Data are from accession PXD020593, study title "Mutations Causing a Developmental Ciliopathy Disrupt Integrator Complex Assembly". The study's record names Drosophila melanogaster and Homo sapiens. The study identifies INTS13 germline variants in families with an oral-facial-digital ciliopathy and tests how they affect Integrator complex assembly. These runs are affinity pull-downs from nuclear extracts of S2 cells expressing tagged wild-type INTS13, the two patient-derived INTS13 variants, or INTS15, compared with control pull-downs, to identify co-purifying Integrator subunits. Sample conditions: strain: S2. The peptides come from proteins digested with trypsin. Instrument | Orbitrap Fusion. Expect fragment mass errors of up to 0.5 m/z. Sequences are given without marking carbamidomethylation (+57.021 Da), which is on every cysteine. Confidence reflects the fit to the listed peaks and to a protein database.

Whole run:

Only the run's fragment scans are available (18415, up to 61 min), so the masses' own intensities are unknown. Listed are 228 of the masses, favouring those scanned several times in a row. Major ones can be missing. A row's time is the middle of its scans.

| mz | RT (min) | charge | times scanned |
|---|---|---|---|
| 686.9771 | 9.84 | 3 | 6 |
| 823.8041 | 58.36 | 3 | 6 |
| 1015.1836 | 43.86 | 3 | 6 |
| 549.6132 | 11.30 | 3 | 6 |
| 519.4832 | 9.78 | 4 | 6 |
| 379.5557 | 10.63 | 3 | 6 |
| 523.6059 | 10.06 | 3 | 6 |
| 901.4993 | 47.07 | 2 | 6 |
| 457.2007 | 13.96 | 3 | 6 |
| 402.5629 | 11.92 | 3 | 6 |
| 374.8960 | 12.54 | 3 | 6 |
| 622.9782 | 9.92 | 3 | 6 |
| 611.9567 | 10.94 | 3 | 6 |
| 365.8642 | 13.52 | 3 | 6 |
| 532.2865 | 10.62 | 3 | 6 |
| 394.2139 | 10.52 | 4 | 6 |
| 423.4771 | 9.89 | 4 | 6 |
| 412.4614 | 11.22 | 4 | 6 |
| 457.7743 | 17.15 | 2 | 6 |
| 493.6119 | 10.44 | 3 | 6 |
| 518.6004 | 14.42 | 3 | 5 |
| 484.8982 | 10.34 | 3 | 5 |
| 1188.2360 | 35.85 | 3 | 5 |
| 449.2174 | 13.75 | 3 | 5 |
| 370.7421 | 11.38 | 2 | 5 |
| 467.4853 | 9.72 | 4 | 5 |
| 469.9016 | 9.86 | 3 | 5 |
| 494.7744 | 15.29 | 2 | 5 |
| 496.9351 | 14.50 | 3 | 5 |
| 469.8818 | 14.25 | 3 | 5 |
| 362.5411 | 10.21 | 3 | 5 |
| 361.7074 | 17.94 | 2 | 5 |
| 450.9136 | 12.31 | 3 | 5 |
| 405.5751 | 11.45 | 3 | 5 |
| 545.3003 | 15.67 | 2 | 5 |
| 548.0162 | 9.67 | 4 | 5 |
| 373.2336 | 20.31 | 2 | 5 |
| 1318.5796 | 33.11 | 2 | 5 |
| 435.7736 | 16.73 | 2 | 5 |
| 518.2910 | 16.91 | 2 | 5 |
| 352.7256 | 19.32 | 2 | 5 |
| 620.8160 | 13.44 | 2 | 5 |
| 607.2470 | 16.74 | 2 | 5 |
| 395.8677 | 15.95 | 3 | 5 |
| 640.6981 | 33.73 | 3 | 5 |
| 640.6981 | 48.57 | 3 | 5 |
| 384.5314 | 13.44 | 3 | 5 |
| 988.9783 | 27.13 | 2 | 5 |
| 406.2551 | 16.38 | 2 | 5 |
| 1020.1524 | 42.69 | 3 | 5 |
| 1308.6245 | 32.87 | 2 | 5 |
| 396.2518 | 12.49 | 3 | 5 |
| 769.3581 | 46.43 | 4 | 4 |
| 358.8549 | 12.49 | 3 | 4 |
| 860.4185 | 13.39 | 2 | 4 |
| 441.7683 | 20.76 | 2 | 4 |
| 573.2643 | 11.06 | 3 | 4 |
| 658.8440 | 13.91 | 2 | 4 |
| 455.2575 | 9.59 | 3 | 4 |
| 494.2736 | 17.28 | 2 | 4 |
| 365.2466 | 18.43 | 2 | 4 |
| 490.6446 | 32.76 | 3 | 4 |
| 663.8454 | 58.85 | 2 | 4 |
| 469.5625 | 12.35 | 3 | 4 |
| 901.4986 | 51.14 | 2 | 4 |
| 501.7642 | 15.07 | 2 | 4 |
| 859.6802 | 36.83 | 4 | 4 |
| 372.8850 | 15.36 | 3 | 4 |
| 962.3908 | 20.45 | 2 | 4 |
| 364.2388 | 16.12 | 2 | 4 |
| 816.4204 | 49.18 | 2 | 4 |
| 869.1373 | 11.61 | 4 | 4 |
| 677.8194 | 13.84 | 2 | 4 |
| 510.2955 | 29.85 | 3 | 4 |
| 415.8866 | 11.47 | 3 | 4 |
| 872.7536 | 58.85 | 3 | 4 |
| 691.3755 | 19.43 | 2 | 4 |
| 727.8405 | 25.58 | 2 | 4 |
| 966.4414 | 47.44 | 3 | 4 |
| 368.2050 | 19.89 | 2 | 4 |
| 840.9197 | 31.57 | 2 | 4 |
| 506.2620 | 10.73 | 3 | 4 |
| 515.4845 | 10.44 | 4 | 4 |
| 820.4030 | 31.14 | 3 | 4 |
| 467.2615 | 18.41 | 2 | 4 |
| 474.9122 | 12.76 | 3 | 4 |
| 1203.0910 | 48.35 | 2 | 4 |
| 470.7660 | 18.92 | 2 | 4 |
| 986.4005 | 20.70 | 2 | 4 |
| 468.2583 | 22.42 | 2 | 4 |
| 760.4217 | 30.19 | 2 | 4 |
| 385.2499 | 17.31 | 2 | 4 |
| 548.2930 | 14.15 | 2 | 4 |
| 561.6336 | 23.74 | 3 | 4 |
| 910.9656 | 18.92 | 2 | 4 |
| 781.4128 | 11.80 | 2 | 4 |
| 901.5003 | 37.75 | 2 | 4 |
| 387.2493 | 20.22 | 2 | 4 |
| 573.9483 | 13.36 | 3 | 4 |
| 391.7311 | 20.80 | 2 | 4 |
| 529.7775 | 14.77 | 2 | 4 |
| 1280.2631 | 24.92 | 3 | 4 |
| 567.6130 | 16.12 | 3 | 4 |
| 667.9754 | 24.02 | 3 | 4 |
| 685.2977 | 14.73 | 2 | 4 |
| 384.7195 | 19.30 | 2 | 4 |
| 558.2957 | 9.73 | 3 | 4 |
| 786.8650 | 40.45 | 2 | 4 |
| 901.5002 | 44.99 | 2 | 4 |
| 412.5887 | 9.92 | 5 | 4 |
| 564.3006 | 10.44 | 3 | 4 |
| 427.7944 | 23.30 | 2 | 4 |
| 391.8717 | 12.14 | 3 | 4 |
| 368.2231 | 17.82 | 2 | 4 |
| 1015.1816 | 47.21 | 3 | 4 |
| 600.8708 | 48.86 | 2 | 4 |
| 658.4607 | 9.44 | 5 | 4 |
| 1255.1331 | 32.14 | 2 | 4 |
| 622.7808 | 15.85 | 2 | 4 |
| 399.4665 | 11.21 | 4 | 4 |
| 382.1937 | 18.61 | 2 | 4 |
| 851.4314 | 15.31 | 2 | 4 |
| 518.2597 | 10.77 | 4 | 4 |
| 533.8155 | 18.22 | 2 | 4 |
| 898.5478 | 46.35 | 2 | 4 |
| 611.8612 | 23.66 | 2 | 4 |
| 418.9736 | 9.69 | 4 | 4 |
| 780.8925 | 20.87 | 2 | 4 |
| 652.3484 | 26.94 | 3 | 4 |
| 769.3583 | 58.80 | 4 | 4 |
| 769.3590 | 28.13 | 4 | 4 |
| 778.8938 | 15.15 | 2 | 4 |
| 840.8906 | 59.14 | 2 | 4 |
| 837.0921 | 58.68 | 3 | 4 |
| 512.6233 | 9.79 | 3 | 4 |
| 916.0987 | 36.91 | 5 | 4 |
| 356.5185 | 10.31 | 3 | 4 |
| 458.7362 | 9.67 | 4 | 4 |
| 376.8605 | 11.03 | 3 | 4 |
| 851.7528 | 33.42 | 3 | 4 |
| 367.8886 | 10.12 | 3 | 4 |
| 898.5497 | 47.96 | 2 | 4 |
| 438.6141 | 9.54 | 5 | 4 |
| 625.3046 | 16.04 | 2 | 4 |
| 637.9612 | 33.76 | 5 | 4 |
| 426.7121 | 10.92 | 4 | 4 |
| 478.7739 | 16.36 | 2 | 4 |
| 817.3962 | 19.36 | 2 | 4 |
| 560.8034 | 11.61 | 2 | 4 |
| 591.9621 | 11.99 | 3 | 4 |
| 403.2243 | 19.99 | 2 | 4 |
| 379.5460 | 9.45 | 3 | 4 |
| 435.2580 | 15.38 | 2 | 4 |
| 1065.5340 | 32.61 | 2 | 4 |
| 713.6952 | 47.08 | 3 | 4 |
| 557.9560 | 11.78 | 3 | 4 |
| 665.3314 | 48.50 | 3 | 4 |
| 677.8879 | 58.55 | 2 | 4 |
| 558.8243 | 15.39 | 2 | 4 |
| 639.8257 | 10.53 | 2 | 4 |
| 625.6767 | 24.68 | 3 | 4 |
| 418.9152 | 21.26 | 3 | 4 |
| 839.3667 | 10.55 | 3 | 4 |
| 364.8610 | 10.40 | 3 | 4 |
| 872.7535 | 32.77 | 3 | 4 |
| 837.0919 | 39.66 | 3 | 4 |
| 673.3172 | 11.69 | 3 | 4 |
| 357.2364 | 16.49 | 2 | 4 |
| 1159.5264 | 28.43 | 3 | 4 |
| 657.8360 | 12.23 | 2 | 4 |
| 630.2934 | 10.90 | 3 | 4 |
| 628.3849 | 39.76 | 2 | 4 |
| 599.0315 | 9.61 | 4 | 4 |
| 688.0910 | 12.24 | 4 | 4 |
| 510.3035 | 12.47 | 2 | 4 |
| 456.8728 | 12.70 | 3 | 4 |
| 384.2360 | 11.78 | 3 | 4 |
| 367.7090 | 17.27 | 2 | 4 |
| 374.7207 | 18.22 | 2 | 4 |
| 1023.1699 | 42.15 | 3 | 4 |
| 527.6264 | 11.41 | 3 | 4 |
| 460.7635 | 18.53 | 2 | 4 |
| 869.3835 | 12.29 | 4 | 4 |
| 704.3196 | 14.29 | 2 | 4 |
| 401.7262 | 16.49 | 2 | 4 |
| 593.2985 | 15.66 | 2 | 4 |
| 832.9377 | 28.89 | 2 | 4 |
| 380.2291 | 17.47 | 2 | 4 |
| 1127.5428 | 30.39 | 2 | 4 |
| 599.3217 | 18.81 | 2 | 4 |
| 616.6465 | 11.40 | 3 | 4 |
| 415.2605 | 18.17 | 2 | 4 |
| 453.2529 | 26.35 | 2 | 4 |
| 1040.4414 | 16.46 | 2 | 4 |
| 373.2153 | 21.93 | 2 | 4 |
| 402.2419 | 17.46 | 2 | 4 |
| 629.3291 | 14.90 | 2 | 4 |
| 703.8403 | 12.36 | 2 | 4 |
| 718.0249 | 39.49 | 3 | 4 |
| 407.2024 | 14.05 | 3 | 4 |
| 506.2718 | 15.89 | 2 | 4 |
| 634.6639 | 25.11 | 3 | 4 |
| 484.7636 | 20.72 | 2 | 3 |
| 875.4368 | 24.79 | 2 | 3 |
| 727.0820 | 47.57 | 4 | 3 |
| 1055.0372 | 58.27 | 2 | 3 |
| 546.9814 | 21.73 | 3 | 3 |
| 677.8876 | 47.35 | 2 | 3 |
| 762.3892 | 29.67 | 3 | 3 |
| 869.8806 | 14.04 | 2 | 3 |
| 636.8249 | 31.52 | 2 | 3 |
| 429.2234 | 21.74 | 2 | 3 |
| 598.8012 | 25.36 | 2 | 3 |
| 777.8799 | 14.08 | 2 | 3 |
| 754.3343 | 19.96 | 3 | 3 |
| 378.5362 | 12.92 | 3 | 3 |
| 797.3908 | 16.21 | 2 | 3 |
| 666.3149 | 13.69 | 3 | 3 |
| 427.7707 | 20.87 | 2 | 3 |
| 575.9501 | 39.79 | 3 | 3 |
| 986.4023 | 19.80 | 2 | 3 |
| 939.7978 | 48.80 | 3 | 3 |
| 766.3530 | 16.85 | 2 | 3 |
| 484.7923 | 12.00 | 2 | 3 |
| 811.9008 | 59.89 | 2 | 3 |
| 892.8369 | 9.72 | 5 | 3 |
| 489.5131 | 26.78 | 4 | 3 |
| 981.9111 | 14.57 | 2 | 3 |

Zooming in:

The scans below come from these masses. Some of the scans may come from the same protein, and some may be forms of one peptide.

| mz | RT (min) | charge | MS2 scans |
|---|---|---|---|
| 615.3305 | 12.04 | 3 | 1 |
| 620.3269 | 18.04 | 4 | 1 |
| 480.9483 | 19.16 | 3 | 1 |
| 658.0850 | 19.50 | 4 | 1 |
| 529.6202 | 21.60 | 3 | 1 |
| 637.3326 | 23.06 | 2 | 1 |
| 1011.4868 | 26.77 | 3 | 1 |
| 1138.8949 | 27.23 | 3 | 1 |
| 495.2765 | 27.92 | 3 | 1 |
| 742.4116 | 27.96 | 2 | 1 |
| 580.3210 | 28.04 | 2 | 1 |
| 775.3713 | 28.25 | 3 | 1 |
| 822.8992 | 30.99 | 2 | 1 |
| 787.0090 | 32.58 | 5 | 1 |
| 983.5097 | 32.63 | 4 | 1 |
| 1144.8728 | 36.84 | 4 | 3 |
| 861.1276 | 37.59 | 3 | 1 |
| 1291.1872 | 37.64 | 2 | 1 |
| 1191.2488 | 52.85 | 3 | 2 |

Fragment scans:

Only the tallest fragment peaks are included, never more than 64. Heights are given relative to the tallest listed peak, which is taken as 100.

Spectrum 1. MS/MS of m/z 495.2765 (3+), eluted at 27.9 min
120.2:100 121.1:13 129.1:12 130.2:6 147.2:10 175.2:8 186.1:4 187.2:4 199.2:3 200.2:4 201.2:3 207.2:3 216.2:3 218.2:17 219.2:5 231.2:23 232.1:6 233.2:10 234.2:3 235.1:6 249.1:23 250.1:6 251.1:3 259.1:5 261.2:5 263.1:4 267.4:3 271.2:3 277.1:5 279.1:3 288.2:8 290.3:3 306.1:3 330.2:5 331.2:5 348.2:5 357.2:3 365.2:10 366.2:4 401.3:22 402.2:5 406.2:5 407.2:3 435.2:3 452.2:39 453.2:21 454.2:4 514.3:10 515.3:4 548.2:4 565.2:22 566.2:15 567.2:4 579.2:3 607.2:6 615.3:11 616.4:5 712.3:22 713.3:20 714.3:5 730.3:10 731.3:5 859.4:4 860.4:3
Annotation:
175.2  y1
288.2  y2
401.3  y3
514.3  y4
615.3  y5
730.3  y6
216.2  b2
607.2  b5
435.2  b7++
120.2  Imm-F
402.2  y3 M+1
515.3  y4 M+1
616.4  y5 M+1
731.3  y6 M+1
Best match: SKDYIFDTLILR [confident, 99%]

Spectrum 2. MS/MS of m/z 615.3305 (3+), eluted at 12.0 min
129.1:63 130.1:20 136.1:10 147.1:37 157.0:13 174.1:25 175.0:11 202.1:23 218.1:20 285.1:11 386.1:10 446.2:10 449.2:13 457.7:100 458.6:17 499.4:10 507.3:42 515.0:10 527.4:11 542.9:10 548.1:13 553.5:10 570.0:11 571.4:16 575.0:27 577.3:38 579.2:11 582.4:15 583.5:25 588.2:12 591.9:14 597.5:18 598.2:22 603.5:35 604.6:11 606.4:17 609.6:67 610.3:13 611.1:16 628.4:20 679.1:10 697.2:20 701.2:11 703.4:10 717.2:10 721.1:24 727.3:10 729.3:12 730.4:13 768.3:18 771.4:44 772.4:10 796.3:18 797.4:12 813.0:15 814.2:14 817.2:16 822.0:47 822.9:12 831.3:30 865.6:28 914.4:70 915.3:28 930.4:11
Annotation:
147.1  y1
218.1  y2
446.2  y4
703.4  y6
817.2  y7
914.4  y8
457.7  y8++
507.3  y9++
628.4  y11++
721.1  y13++
771.4  y14++
822.0  y15++
865.6  y16++
577.3  y16+++
202.1  b2
831.3  b8
930.4  b9
129.1  y1-H2O
386.1  b4-H2O
174.1  a2
609.6  parent-H2O+++
915.3  y8 M+1
Best match: NSTTGKLEVPNKEEVAK [confident, 99%]

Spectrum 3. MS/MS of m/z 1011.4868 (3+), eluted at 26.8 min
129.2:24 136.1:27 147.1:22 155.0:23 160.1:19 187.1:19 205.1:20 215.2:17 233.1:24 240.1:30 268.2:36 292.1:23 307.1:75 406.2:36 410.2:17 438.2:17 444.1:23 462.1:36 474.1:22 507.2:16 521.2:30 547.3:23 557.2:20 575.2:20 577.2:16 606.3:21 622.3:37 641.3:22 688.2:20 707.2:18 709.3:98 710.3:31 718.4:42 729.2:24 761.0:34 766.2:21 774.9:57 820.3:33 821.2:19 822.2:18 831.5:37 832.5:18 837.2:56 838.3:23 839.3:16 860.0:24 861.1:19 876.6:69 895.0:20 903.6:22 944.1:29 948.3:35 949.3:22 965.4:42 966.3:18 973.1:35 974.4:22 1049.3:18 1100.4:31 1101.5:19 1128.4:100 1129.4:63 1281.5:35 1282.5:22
Annotation:
147.1  y1
307.1  y2
406.2  y3
521.2  y4
622.3  y5
709.3  y6
837.2  y7
965.4  y8
1128.4  y9
876.6  y16++
233.1  b2
462.1  b4
575.2  b5
688.2  b6
1281.5  b11
641.3  b11++
718.4  b13++
774.9  b14++
831.5  b15++
860.0  b16++
903.6  b17++
948.3  y8-NH3
444.1  b4-H2O
557.2  b5-H2O
944.1  b18-H2O++
205.1  a2
820.3  y22+++ or y7-NH3
136.1  Imm-Y
710.3  y6 M+1
838.3  y7 M+1
949.3  y8-NH3 M+1
966.3  y8 M+1
1129.4  y9 M+1
1282.5  b11 M+1
Best match: MTNDLLQQHAEPGLLGSVYQQSTDVCK [confident, 99%]

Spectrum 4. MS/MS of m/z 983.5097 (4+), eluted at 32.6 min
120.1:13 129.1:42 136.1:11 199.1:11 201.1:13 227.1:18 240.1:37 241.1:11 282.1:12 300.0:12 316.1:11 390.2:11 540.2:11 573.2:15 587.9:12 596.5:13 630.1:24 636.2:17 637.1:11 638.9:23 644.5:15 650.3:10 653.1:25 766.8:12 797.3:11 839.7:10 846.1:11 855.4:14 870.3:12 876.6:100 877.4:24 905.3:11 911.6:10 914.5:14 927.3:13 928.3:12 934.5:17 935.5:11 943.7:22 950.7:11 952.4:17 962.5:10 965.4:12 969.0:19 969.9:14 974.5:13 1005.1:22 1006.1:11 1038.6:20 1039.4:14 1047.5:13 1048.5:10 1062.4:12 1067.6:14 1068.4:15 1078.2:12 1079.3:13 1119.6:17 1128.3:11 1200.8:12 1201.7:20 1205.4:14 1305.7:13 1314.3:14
Annotation:
1038.6  y8
969.0  y16++
1062.4  y18++
1119.6  y19++
1314.3  y22++
876.6  y22+++
797.3  b7
596.5  b11++
653.1  b12++
905.3  b16++
962.5  b17++
965.4  b26+++
129.1  y1-H2O
240.1  b2-H2O
120.1  Imm-F
136.1  Imm-Y
1039.4  y8 M+1
Best match: EKPNSLKPLALLPEYDDAGNVQSYLHPYEFELLK [probable, 90%]

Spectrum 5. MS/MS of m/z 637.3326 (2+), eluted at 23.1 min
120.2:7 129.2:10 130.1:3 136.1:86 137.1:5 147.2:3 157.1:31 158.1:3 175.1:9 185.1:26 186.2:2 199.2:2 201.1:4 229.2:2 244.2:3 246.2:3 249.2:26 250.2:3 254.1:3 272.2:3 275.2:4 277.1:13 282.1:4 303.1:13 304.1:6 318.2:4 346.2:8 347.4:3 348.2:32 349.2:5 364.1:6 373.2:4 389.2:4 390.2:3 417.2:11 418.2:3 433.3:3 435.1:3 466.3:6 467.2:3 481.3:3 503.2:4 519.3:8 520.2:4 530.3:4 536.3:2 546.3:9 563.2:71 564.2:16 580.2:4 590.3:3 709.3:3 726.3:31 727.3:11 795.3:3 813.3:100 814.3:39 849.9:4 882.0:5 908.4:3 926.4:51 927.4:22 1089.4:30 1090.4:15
Annotation:
175.1  y1
246.2  y2
466.3  y4
563.2  y5
282.1  y5++
726.3  y6
813.3  y7
926.4  y8
1089.4  y9
185.1  b2
348.2  b3
229.2  y2-NH3
546.3  y5-NH3
709.3  y6-NH3
795.3  y7-H2O
908.4  y8-H2O
530.3  b5-H2O
433.3  a4
157.1  a2 or y1-H2O
136.1  Imm-Y
467.2  y4 M+1
564.2  y5 M+1
727.3  y6 M+1
814.3  y7 M+1
927.4  y8 M+1
1090.4  y9 M+1
Best match: ALYLSYPGYAR [confident, 99%]

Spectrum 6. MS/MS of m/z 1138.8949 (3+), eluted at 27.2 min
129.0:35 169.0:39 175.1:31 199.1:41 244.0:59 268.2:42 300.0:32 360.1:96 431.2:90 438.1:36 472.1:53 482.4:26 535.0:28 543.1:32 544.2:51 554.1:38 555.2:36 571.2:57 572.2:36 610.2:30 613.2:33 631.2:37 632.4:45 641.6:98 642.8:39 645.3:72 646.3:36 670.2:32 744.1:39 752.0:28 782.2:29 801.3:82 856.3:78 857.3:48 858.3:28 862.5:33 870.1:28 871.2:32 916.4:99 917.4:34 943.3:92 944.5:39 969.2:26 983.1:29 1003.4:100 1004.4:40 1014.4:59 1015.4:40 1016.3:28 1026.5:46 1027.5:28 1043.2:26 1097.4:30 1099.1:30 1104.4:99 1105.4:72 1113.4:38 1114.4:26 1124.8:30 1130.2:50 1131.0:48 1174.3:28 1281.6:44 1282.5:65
Annotation:
244.0  y2
631.2  y6
856.3  y8
1014.4  y10
1113.4  y11
1281.6  y13
472.1  b4
571.2  b5
670.2  b6
1097.4  b10
1003.4  b19++
782.2  b7-NH3
943.3  y9 or y19++
857.3  y8 M+1
1015.4  y10 M+1
1114.4  y11 M+1
Best match: NTQQVVEAQVDVMSSSTSIEPAVASPQTQGTPK [probable, 90%]

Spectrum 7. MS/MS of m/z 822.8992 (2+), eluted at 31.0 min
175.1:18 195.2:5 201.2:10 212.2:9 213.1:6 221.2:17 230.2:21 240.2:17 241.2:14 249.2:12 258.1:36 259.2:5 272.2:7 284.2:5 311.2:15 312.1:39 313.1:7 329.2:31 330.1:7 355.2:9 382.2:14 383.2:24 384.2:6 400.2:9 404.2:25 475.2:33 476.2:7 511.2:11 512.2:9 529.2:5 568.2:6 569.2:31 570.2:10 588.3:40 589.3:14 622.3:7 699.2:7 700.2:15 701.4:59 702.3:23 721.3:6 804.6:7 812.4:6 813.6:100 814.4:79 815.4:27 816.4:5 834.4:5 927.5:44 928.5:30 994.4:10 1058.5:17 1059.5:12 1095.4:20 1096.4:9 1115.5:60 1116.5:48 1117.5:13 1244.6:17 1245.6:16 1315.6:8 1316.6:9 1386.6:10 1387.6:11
Annotation:
175.1  y1
622.3  y5
721.3  y6
834.4  y7
994.4  y8
1095.4  y9
699.2  y12++
249.2  b2
258.1  y2-H2O
221.2  a2
813.6  parent-H2O++
1096.4  y9 M+1
Best match: TFMGITCLVQMSTR [confident, 99%]

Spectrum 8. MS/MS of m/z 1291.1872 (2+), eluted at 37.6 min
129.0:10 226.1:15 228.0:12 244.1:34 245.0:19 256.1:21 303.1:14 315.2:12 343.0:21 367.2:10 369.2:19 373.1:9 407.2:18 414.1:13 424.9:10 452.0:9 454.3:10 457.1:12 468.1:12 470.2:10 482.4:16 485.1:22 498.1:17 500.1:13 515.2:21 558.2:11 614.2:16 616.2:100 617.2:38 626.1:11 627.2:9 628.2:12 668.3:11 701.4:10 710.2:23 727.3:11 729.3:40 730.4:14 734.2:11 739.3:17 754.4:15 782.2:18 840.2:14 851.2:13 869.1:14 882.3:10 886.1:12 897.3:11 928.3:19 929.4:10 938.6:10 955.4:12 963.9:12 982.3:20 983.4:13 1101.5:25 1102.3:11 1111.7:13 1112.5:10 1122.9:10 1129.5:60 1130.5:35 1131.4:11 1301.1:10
Annotation:
303.1  y2
616.2  y5
729.3  y6
928.3  y8
256.1  b3
369.2  b4
500.1  b5
628.2  b6
727.3  b7
414.1  y3-H2O
710.2  b7-NH3
228.0  a3
617.2  y5 M+1
730.4  y6 M+1
929.4  y8 M+1
Best match: AALIMQVLQLSDEQIAQLPSEQR [probable, 90%]

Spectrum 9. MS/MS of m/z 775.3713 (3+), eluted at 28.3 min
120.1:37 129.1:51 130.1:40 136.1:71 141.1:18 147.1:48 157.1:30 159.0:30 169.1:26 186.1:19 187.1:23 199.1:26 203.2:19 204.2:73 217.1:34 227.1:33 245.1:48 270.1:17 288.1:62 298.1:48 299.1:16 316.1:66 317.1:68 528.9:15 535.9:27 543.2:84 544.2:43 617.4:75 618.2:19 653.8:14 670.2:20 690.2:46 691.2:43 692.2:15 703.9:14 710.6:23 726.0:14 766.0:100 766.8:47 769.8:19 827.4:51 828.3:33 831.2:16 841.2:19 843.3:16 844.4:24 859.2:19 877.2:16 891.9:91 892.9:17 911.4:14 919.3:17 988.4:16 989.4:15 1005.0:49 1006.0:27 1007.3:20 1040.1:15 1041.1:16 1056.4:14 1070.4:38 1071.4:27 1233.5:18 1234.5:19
Annotation:
147.1  y1
317.1  y3
919.3  y8
1056.4  y9
528.9  y9++
843.3  y14++
891.9  y15++
245.1  b2
316.1  b3
911.4  b15++
1040.1  b18++
129.1  y1-H2O
227.1  b2-H2O
298.1  b3-H2O
217.1  a2
288.1  a3
120.1  Imm-F
159.0  Imm-W
Best match: FPAPEPQDCLLHDDWVSAVK [confident, 99%]

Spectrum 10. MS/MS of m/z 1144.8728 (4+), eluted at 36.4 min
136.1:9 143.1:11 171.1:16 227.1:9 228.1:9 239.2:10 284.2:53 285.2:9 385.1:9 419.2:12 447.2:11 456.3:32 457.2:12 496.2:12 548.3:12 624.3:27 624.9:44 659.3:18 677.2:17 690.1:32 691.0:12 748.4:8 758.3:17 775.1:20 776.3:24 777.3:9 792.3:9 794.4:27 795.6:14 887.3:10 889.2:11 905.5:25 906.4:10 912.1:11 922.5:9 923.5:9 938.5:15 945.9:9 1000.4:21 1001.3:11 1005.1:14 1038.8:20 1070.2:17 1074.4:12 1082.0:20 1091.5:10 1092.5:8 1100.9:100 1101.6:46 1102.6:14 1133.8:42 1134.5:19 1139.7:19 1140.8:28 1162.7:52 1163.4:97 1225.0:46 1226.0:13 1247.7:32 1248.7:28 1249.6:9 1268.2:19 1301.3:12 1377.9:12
Annotation: nothing assigned
Best match: unknown

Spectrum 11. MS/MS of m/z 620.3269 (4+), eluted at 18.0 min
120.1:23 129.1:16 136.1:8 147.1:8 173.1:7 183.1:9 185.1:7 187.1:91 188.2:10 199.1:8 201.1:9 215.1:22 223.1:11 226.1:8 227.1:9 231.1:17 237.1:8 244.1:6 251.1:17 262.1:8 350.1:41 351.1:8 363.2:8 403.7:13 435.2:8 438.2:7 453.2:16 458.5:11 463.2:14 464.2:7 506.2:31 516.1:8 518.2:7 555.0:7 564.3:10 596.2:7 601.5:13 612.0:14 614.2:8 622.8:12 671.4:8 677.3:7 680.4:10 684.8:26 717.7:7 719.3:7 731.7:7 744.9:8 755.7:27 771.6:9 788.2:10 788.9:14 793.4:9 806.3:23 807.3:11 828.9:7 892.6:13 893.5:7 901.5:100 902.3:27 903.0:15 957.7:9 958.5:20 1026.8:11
Annotation:
147.1  y1
458.5  y7++
622.8  y10++
680.4  y11++
744.9  y12++
901.5  y15++
601.5  y15+++
1026.8  y17++
684.8  y17+++
717.7  y18+++
755.7  y19+++
793.4  y20+++
215.1  b2
564.3  b5
677.3  b6
129.1  y1-H2O
671.4  y11-H2O++
187.1  a2
516.1  y8++ or y4
Best match: TLIVHLPESEDVDDDRKQQIK [confident, 99%]

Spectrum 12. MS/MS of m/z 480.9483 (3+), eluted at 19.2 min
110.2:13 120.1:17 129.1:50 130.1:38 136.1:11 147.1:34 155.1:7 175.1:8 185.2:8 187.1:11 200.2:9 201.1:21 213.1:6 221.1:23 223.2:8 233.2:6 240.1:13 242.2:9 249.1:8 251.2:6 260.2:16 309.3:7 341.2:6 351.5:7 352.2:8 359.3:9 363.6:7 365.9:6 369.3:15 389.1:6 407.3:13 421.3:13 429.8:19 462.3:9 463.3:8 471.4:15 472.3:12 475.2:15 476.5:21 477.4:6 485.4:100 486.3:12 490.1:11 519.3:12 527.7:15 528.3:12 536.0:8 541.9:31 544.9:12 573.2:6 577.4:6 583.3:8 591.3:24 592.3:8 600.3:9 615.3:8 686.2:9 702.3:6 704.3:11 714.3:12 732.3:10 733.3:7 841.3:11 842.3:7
Annotation:
147.1  y1
260.2  y2
359.3  y3
472.3  y4
369.3  y6++
544.9  y9++
363.6  y9+++
240.1  b2
841.3  b7
421.3  b7++
485.4  b8++
541.9  b9++
129.1  y1-H2O
242.2  y2-H2O
341.2  y3-H2O
573.2  b5-H2O
462.3  a4
476.5  y8++ or b8-H2O++
591.3  b5 or b10++
475.2  parent-H2O+++
110.2  Imm-H
842.3  b7 M+1
Best match: [Gln->pyro-Glu]-QQLHTLHQIVLK [confident, 99%]

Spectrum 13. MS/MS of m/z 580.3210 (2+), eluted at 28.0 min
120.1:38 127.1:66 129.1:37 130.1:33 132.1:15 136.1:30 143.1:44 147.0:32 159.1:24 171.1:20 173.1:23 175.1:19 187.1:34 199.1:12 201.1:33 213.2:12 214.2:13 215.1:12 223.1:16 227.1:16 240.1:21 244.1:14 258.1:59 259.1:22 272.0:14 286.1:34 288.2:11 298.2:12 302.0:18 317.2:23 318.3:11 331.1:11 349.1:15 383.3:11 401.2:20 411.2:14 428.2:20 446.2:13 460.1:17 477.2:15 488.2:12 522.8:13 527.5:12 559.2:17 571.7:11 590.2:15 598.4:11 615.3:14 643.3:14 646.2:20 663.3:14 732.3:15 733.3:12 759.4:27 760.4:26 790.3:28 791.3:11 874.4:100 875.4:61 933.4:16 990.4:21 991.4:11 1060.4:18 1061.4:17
Annotation:
147.0  y1
317.2  y3
446.2  y4
559.2  y5
646.2  y6
759.4  y7
874.4  y8
1060.4  y9
286.1  b2
401.2  b3
129.1  y1-H2O
428.2  y4-H2O
258.1  a2
159.1  Imm-W
875.4  y8 M+1
Best match: VWDLSLEGIK [confident, 99%]

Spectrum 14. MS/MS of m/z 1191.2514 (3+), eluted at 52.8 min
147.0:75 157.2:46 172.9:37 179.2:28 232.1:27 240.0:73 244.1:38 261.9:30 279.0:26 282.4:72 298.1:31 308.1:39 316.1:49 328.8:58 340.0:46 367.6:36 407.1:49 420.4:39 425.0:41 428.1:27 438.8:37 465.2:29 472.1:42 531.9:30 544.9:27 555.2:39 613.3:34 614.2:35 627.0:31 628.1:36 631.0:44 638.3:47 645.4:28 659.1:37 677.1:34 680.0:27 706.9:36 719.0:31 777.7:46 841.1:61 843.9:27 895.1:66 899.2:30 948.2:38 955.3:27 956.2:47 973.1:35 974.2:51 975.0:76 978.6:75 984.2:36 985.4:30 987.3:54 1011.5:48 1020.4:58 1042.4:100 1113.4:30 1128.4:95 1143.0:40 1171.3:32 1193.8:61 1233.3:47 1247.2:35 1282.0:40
Annotation: nothing assigned
Best match: unidentified

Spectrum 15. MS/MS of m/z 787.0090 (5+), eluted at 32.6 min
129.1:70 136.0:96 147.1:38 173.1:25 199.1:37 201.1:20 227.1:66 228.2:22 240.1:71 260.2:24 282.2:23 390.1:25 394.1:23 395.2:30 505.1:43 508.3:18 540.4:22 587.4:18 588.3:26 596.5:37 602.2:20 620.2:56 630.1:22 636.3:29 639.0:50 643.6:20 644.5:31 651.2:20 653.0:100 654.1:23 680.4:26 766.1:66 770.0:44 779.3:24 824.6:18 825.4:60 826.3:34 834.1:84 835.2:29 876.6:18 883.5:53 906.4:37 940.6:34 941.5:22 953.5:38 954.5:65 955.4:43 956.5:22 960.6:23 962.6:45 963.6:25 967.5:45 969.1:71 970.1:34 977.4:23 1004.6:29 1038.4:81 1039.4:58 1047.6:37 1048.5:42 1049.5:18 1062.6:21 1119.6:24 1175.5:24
Same neutral mass as scan 4, at another charge and at about the same time. Shared peaks include scan 4's b11++, b12++, b17++, y8, y16++ and y19++.
Annotation:
147.1  y1
260.2  y2
1038.4  y8
1175.5  y9
588.3  y9++
770.0  y12++
834.1  y13++
883.5  y14++
940.6  y15++
969.1  y16++
1004.6  y17++
1119.6  y19++
596.5  b11++
653.0  b12++
766.1  b14++
962.6  b17++
129.1  y1-H2O
240.1  b2-H2O
651.2  b6-H2O
779.3  b7-H2O
876.6  y22+++ or b8-H2O
136.0  Imm-Y
1039.4  y8 M+1
Best match: EKPNSLKPLALLPEYDDAGNVQSYLHPYEFELLK [confident, 99%]

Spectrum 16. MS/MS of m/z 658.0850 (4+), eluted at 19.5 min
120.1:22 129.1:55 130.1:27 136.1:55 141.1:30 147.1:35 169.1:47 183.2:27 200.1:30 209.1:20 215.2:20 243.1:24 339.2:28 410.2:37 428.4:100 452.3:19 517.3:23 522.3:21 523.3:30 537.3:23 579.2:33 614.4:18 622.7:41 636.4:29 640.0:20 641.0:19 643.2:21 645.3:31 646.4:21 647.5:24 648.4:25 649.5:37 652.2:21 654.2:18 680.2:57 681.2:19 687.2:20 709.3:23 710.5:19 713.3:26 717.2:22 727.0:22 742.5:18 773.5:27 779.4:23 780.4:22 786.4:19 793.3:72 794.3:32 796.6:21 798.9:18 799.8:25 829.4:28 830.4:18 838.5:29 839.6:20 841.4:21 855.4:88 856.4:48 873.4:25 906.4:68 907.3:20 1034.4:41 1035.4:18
Annotation:
147.1  y1
517.3  y4
645.3  y5
855.4  y7
428.4  y7++
796.6  y21+++
522.3  b5
713.3  b13++
129.1  y1-H2O
829.4  b15-H2O++
215.2  a2
243.1  b2 or y2-NH3
838.5  b15++ or y7-NH3
136.1  Imm-Y
856.4  y7 M+1
Best match: LEAHAIGKEDDDMYSVPLKEQLK [confident, 99%]

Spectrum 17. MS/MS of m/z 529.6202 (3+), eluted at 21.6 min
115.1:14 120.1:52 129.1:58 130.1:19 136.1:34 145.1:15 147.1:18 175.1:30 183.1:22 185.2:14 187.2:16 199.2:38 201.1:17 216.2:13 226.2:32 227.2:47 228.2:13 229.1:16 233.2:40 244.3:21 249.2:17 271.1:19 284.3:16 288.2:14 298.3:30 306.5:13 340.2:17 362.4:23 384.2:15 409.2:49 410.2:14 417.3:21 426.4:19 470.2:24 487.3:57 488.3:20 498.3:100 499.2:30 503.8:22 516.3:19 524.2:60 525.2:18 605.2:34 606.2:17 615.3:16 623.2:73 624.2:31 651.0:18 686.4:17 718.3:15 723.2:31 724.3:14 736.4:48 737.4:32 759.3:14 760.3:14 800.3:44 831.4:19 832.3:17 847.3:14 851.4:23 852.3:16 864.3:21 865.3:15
Annotation:
175.1  y1
409.2  y3
524.2  y4
623.2  y5
736.4  y6
864.3  y7
288.2  b2
498.3  b4
298.3  b5++
362.4  b6++
851.4  b7
426.4  b7++
417.3  b7-H2O++
470.2  a4
136.1  Imm-Y
410.2  y3 M+1
499.2  b4 M+1
525.2  y4 M+1
624.2  y5 M+1
865.3  y7 M+1
Best match: MRPLPQQLVDYAR [confident, 99%]

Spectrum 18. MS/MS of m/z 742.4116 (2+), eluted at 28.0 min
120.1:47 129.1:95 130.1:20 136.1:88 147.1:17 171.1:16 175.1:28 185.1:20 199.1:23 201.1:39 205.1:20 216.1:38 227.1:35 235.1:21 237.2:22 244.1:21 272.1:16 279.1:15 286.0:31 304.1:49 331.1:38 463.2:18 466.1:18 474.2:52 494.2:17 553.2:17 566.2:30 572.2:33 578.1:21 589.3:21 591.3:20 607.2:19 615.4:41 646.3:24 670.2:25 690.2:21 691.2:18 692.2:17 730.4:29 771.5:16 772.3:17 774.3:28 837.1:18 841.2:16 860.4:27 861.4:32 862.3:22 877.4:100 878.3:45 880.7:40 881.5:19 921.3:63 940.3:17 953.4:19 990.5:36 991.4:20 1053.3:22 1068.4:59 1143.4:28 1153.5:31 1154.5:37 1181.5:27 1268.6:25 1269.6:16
Same neutral mass as scan 1, at another charge and at about the same time. Recurring here: scan 1's b2, b5, y1, y5 and y6.
Annotation:
175.1  y1
615.4  y5
730.4  y6
877.4  y7
990.5  y8
1153.5  y9
1268.6  y10
216.1  b2
331.1  b3
494.2  b4
607.2  b5
860.4  y7-NH3
199.1  b2-NH3
589.3  b5-H2O
953.4  b8-NH3
466.1  a4
120.1  Imm-F
136.1  Imm-Y
878.3  y7 M+1
991.4  y8 M+1
1269.6  y10 M+1
Best match: SKDYIFDTLILR [confident, 99%]

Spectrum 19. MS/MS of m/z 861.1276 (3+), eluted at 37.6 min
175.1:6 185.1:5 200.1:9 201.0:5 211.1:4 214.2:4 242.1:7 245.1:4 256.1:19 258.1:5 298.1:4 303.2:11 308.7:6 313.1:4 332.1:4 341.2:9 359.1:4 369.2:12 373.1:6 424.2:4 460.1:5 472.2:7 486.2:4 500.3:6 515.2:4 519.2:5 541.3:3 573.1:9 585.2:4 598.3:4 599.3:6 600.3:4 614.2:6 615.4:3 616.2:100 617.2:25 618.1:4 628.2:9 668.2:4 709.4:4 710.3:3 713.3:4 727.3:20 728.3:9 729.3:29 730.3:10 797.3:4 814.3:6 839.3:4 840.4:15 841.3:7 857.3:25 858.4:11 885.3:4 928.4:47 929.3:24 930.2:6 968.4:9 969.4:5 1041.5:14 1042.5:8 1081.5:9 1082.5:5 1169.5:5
Same neutral mass as scan 8, at another charge and at about the same time. Recurring here: scan 8's b4, b5, b6, b7, y2, y5, y6 and y8.
Annotation:
175.1  y1
303.2  y2
519.2  y4
616.2  y5
308.7  y5++
729.3  y6
857.3  y7
928.4  y8
1169.5  y10
256.1  b3
369.2  b4
500.3  b5
628.2  b6
727.3  b7
840.4  b8
1081.5  b10
598.3  y5-H2O
599.3  y5-NH3
839.3  y7-H2O
709.4  b7-H2O
341.2  a4
472.2  a5
968.4  b9 or y17-H2O++
1041.5  y9 or y18++
617.2  y5 M+1
728.3  b7 M+1
730.3  y6 M+1
841.3  b8 M+1
858.4  y7 M+1
929.3  y8 M+1
1082.5  b10 M+1
Best match: AALIMQVLQLSDEQIAQLPSEQR [confident, 99%]

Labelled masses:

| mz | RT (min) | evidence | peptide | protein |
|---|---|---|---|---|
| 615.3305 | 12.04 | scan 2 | NSTTGKLEVPNKEEVAK | Rrp6 |
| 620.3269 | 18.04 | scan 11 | TLIVHLPESEDVDDDRKQQIK | Rpn13 |
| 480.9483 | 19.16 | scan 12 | [Gln->pyro-Glu]-QQLHTLHQIVLK | Rrp6 |
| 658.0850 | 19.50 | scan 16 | LEAHAIGKEDDDMYSVPLKEQLK | Rrp6 |
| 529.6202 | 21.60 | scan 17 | MRPLPQQLVDYAR | Rrp6 |
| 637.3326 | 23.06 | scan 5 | ALYLSYPGYAR | Rrp6 |
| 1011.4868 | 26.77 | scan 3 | MTNDLLQQHAEPGLLGSVYQQSTDVCK | Rrp6 |
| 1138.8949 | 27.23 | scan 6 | NTQQVVEAQVDVMSSSTSIEPAVASPQTQGTPK | Rrp6 |
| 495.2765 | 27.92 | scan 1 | SKDYIFDTLILR | Rrp6 |
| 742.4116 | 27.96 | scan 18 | SKDYIFDTLILR | Rrp6 |
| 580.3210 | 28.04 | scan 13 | VWDLSLEGIK | CG6724 |
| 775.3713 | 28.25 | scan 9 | FPAPEPQDCLLHDDWVSAVK | CG6724 |
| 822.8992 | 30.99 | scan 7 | TFMGITCLVQMSTR | Rrp6 |
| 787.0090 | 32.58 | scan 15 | EKPNSLKPLALLPEYDDAGNVQSYLHPYEFELLK | Rrp6 |
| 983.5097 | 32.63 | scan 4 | EKPNSLKPLALLPEYDDAGNVQSYLHPYEFELLK | Rrp6 |
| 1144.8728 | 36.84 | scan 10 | unassigned | - |
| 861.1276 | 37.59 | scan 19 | AALIMQVLQLSDEQIAQLPSEQR | CstF64 |
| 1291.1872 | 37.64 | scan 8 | AALIMQVLQLSDEQIAQLPSEQR | CstF64 |
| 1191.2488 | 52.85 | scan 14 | unassigned | - |

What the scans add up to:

- Scans 1, 2, 3, 4, 5, 6, 7, 12, 15, 16, 17 and 18: 10 peptides of Exosome complex component 10 homolog (Rrp6, Q9VFF3). These scans cover residues 59-69, 131-163, 214-247, 304-329, 409-421, 434-460, 546-557, 612-628 and 712-734 of its 900 residues.
- Scans 9 and 13: 2 peptides of Ribosome biogenesis protein WDR12 homolog (CG6724, Q9VKQ3). These scans cover residues 94-113 and 277-286 of its 420 residues.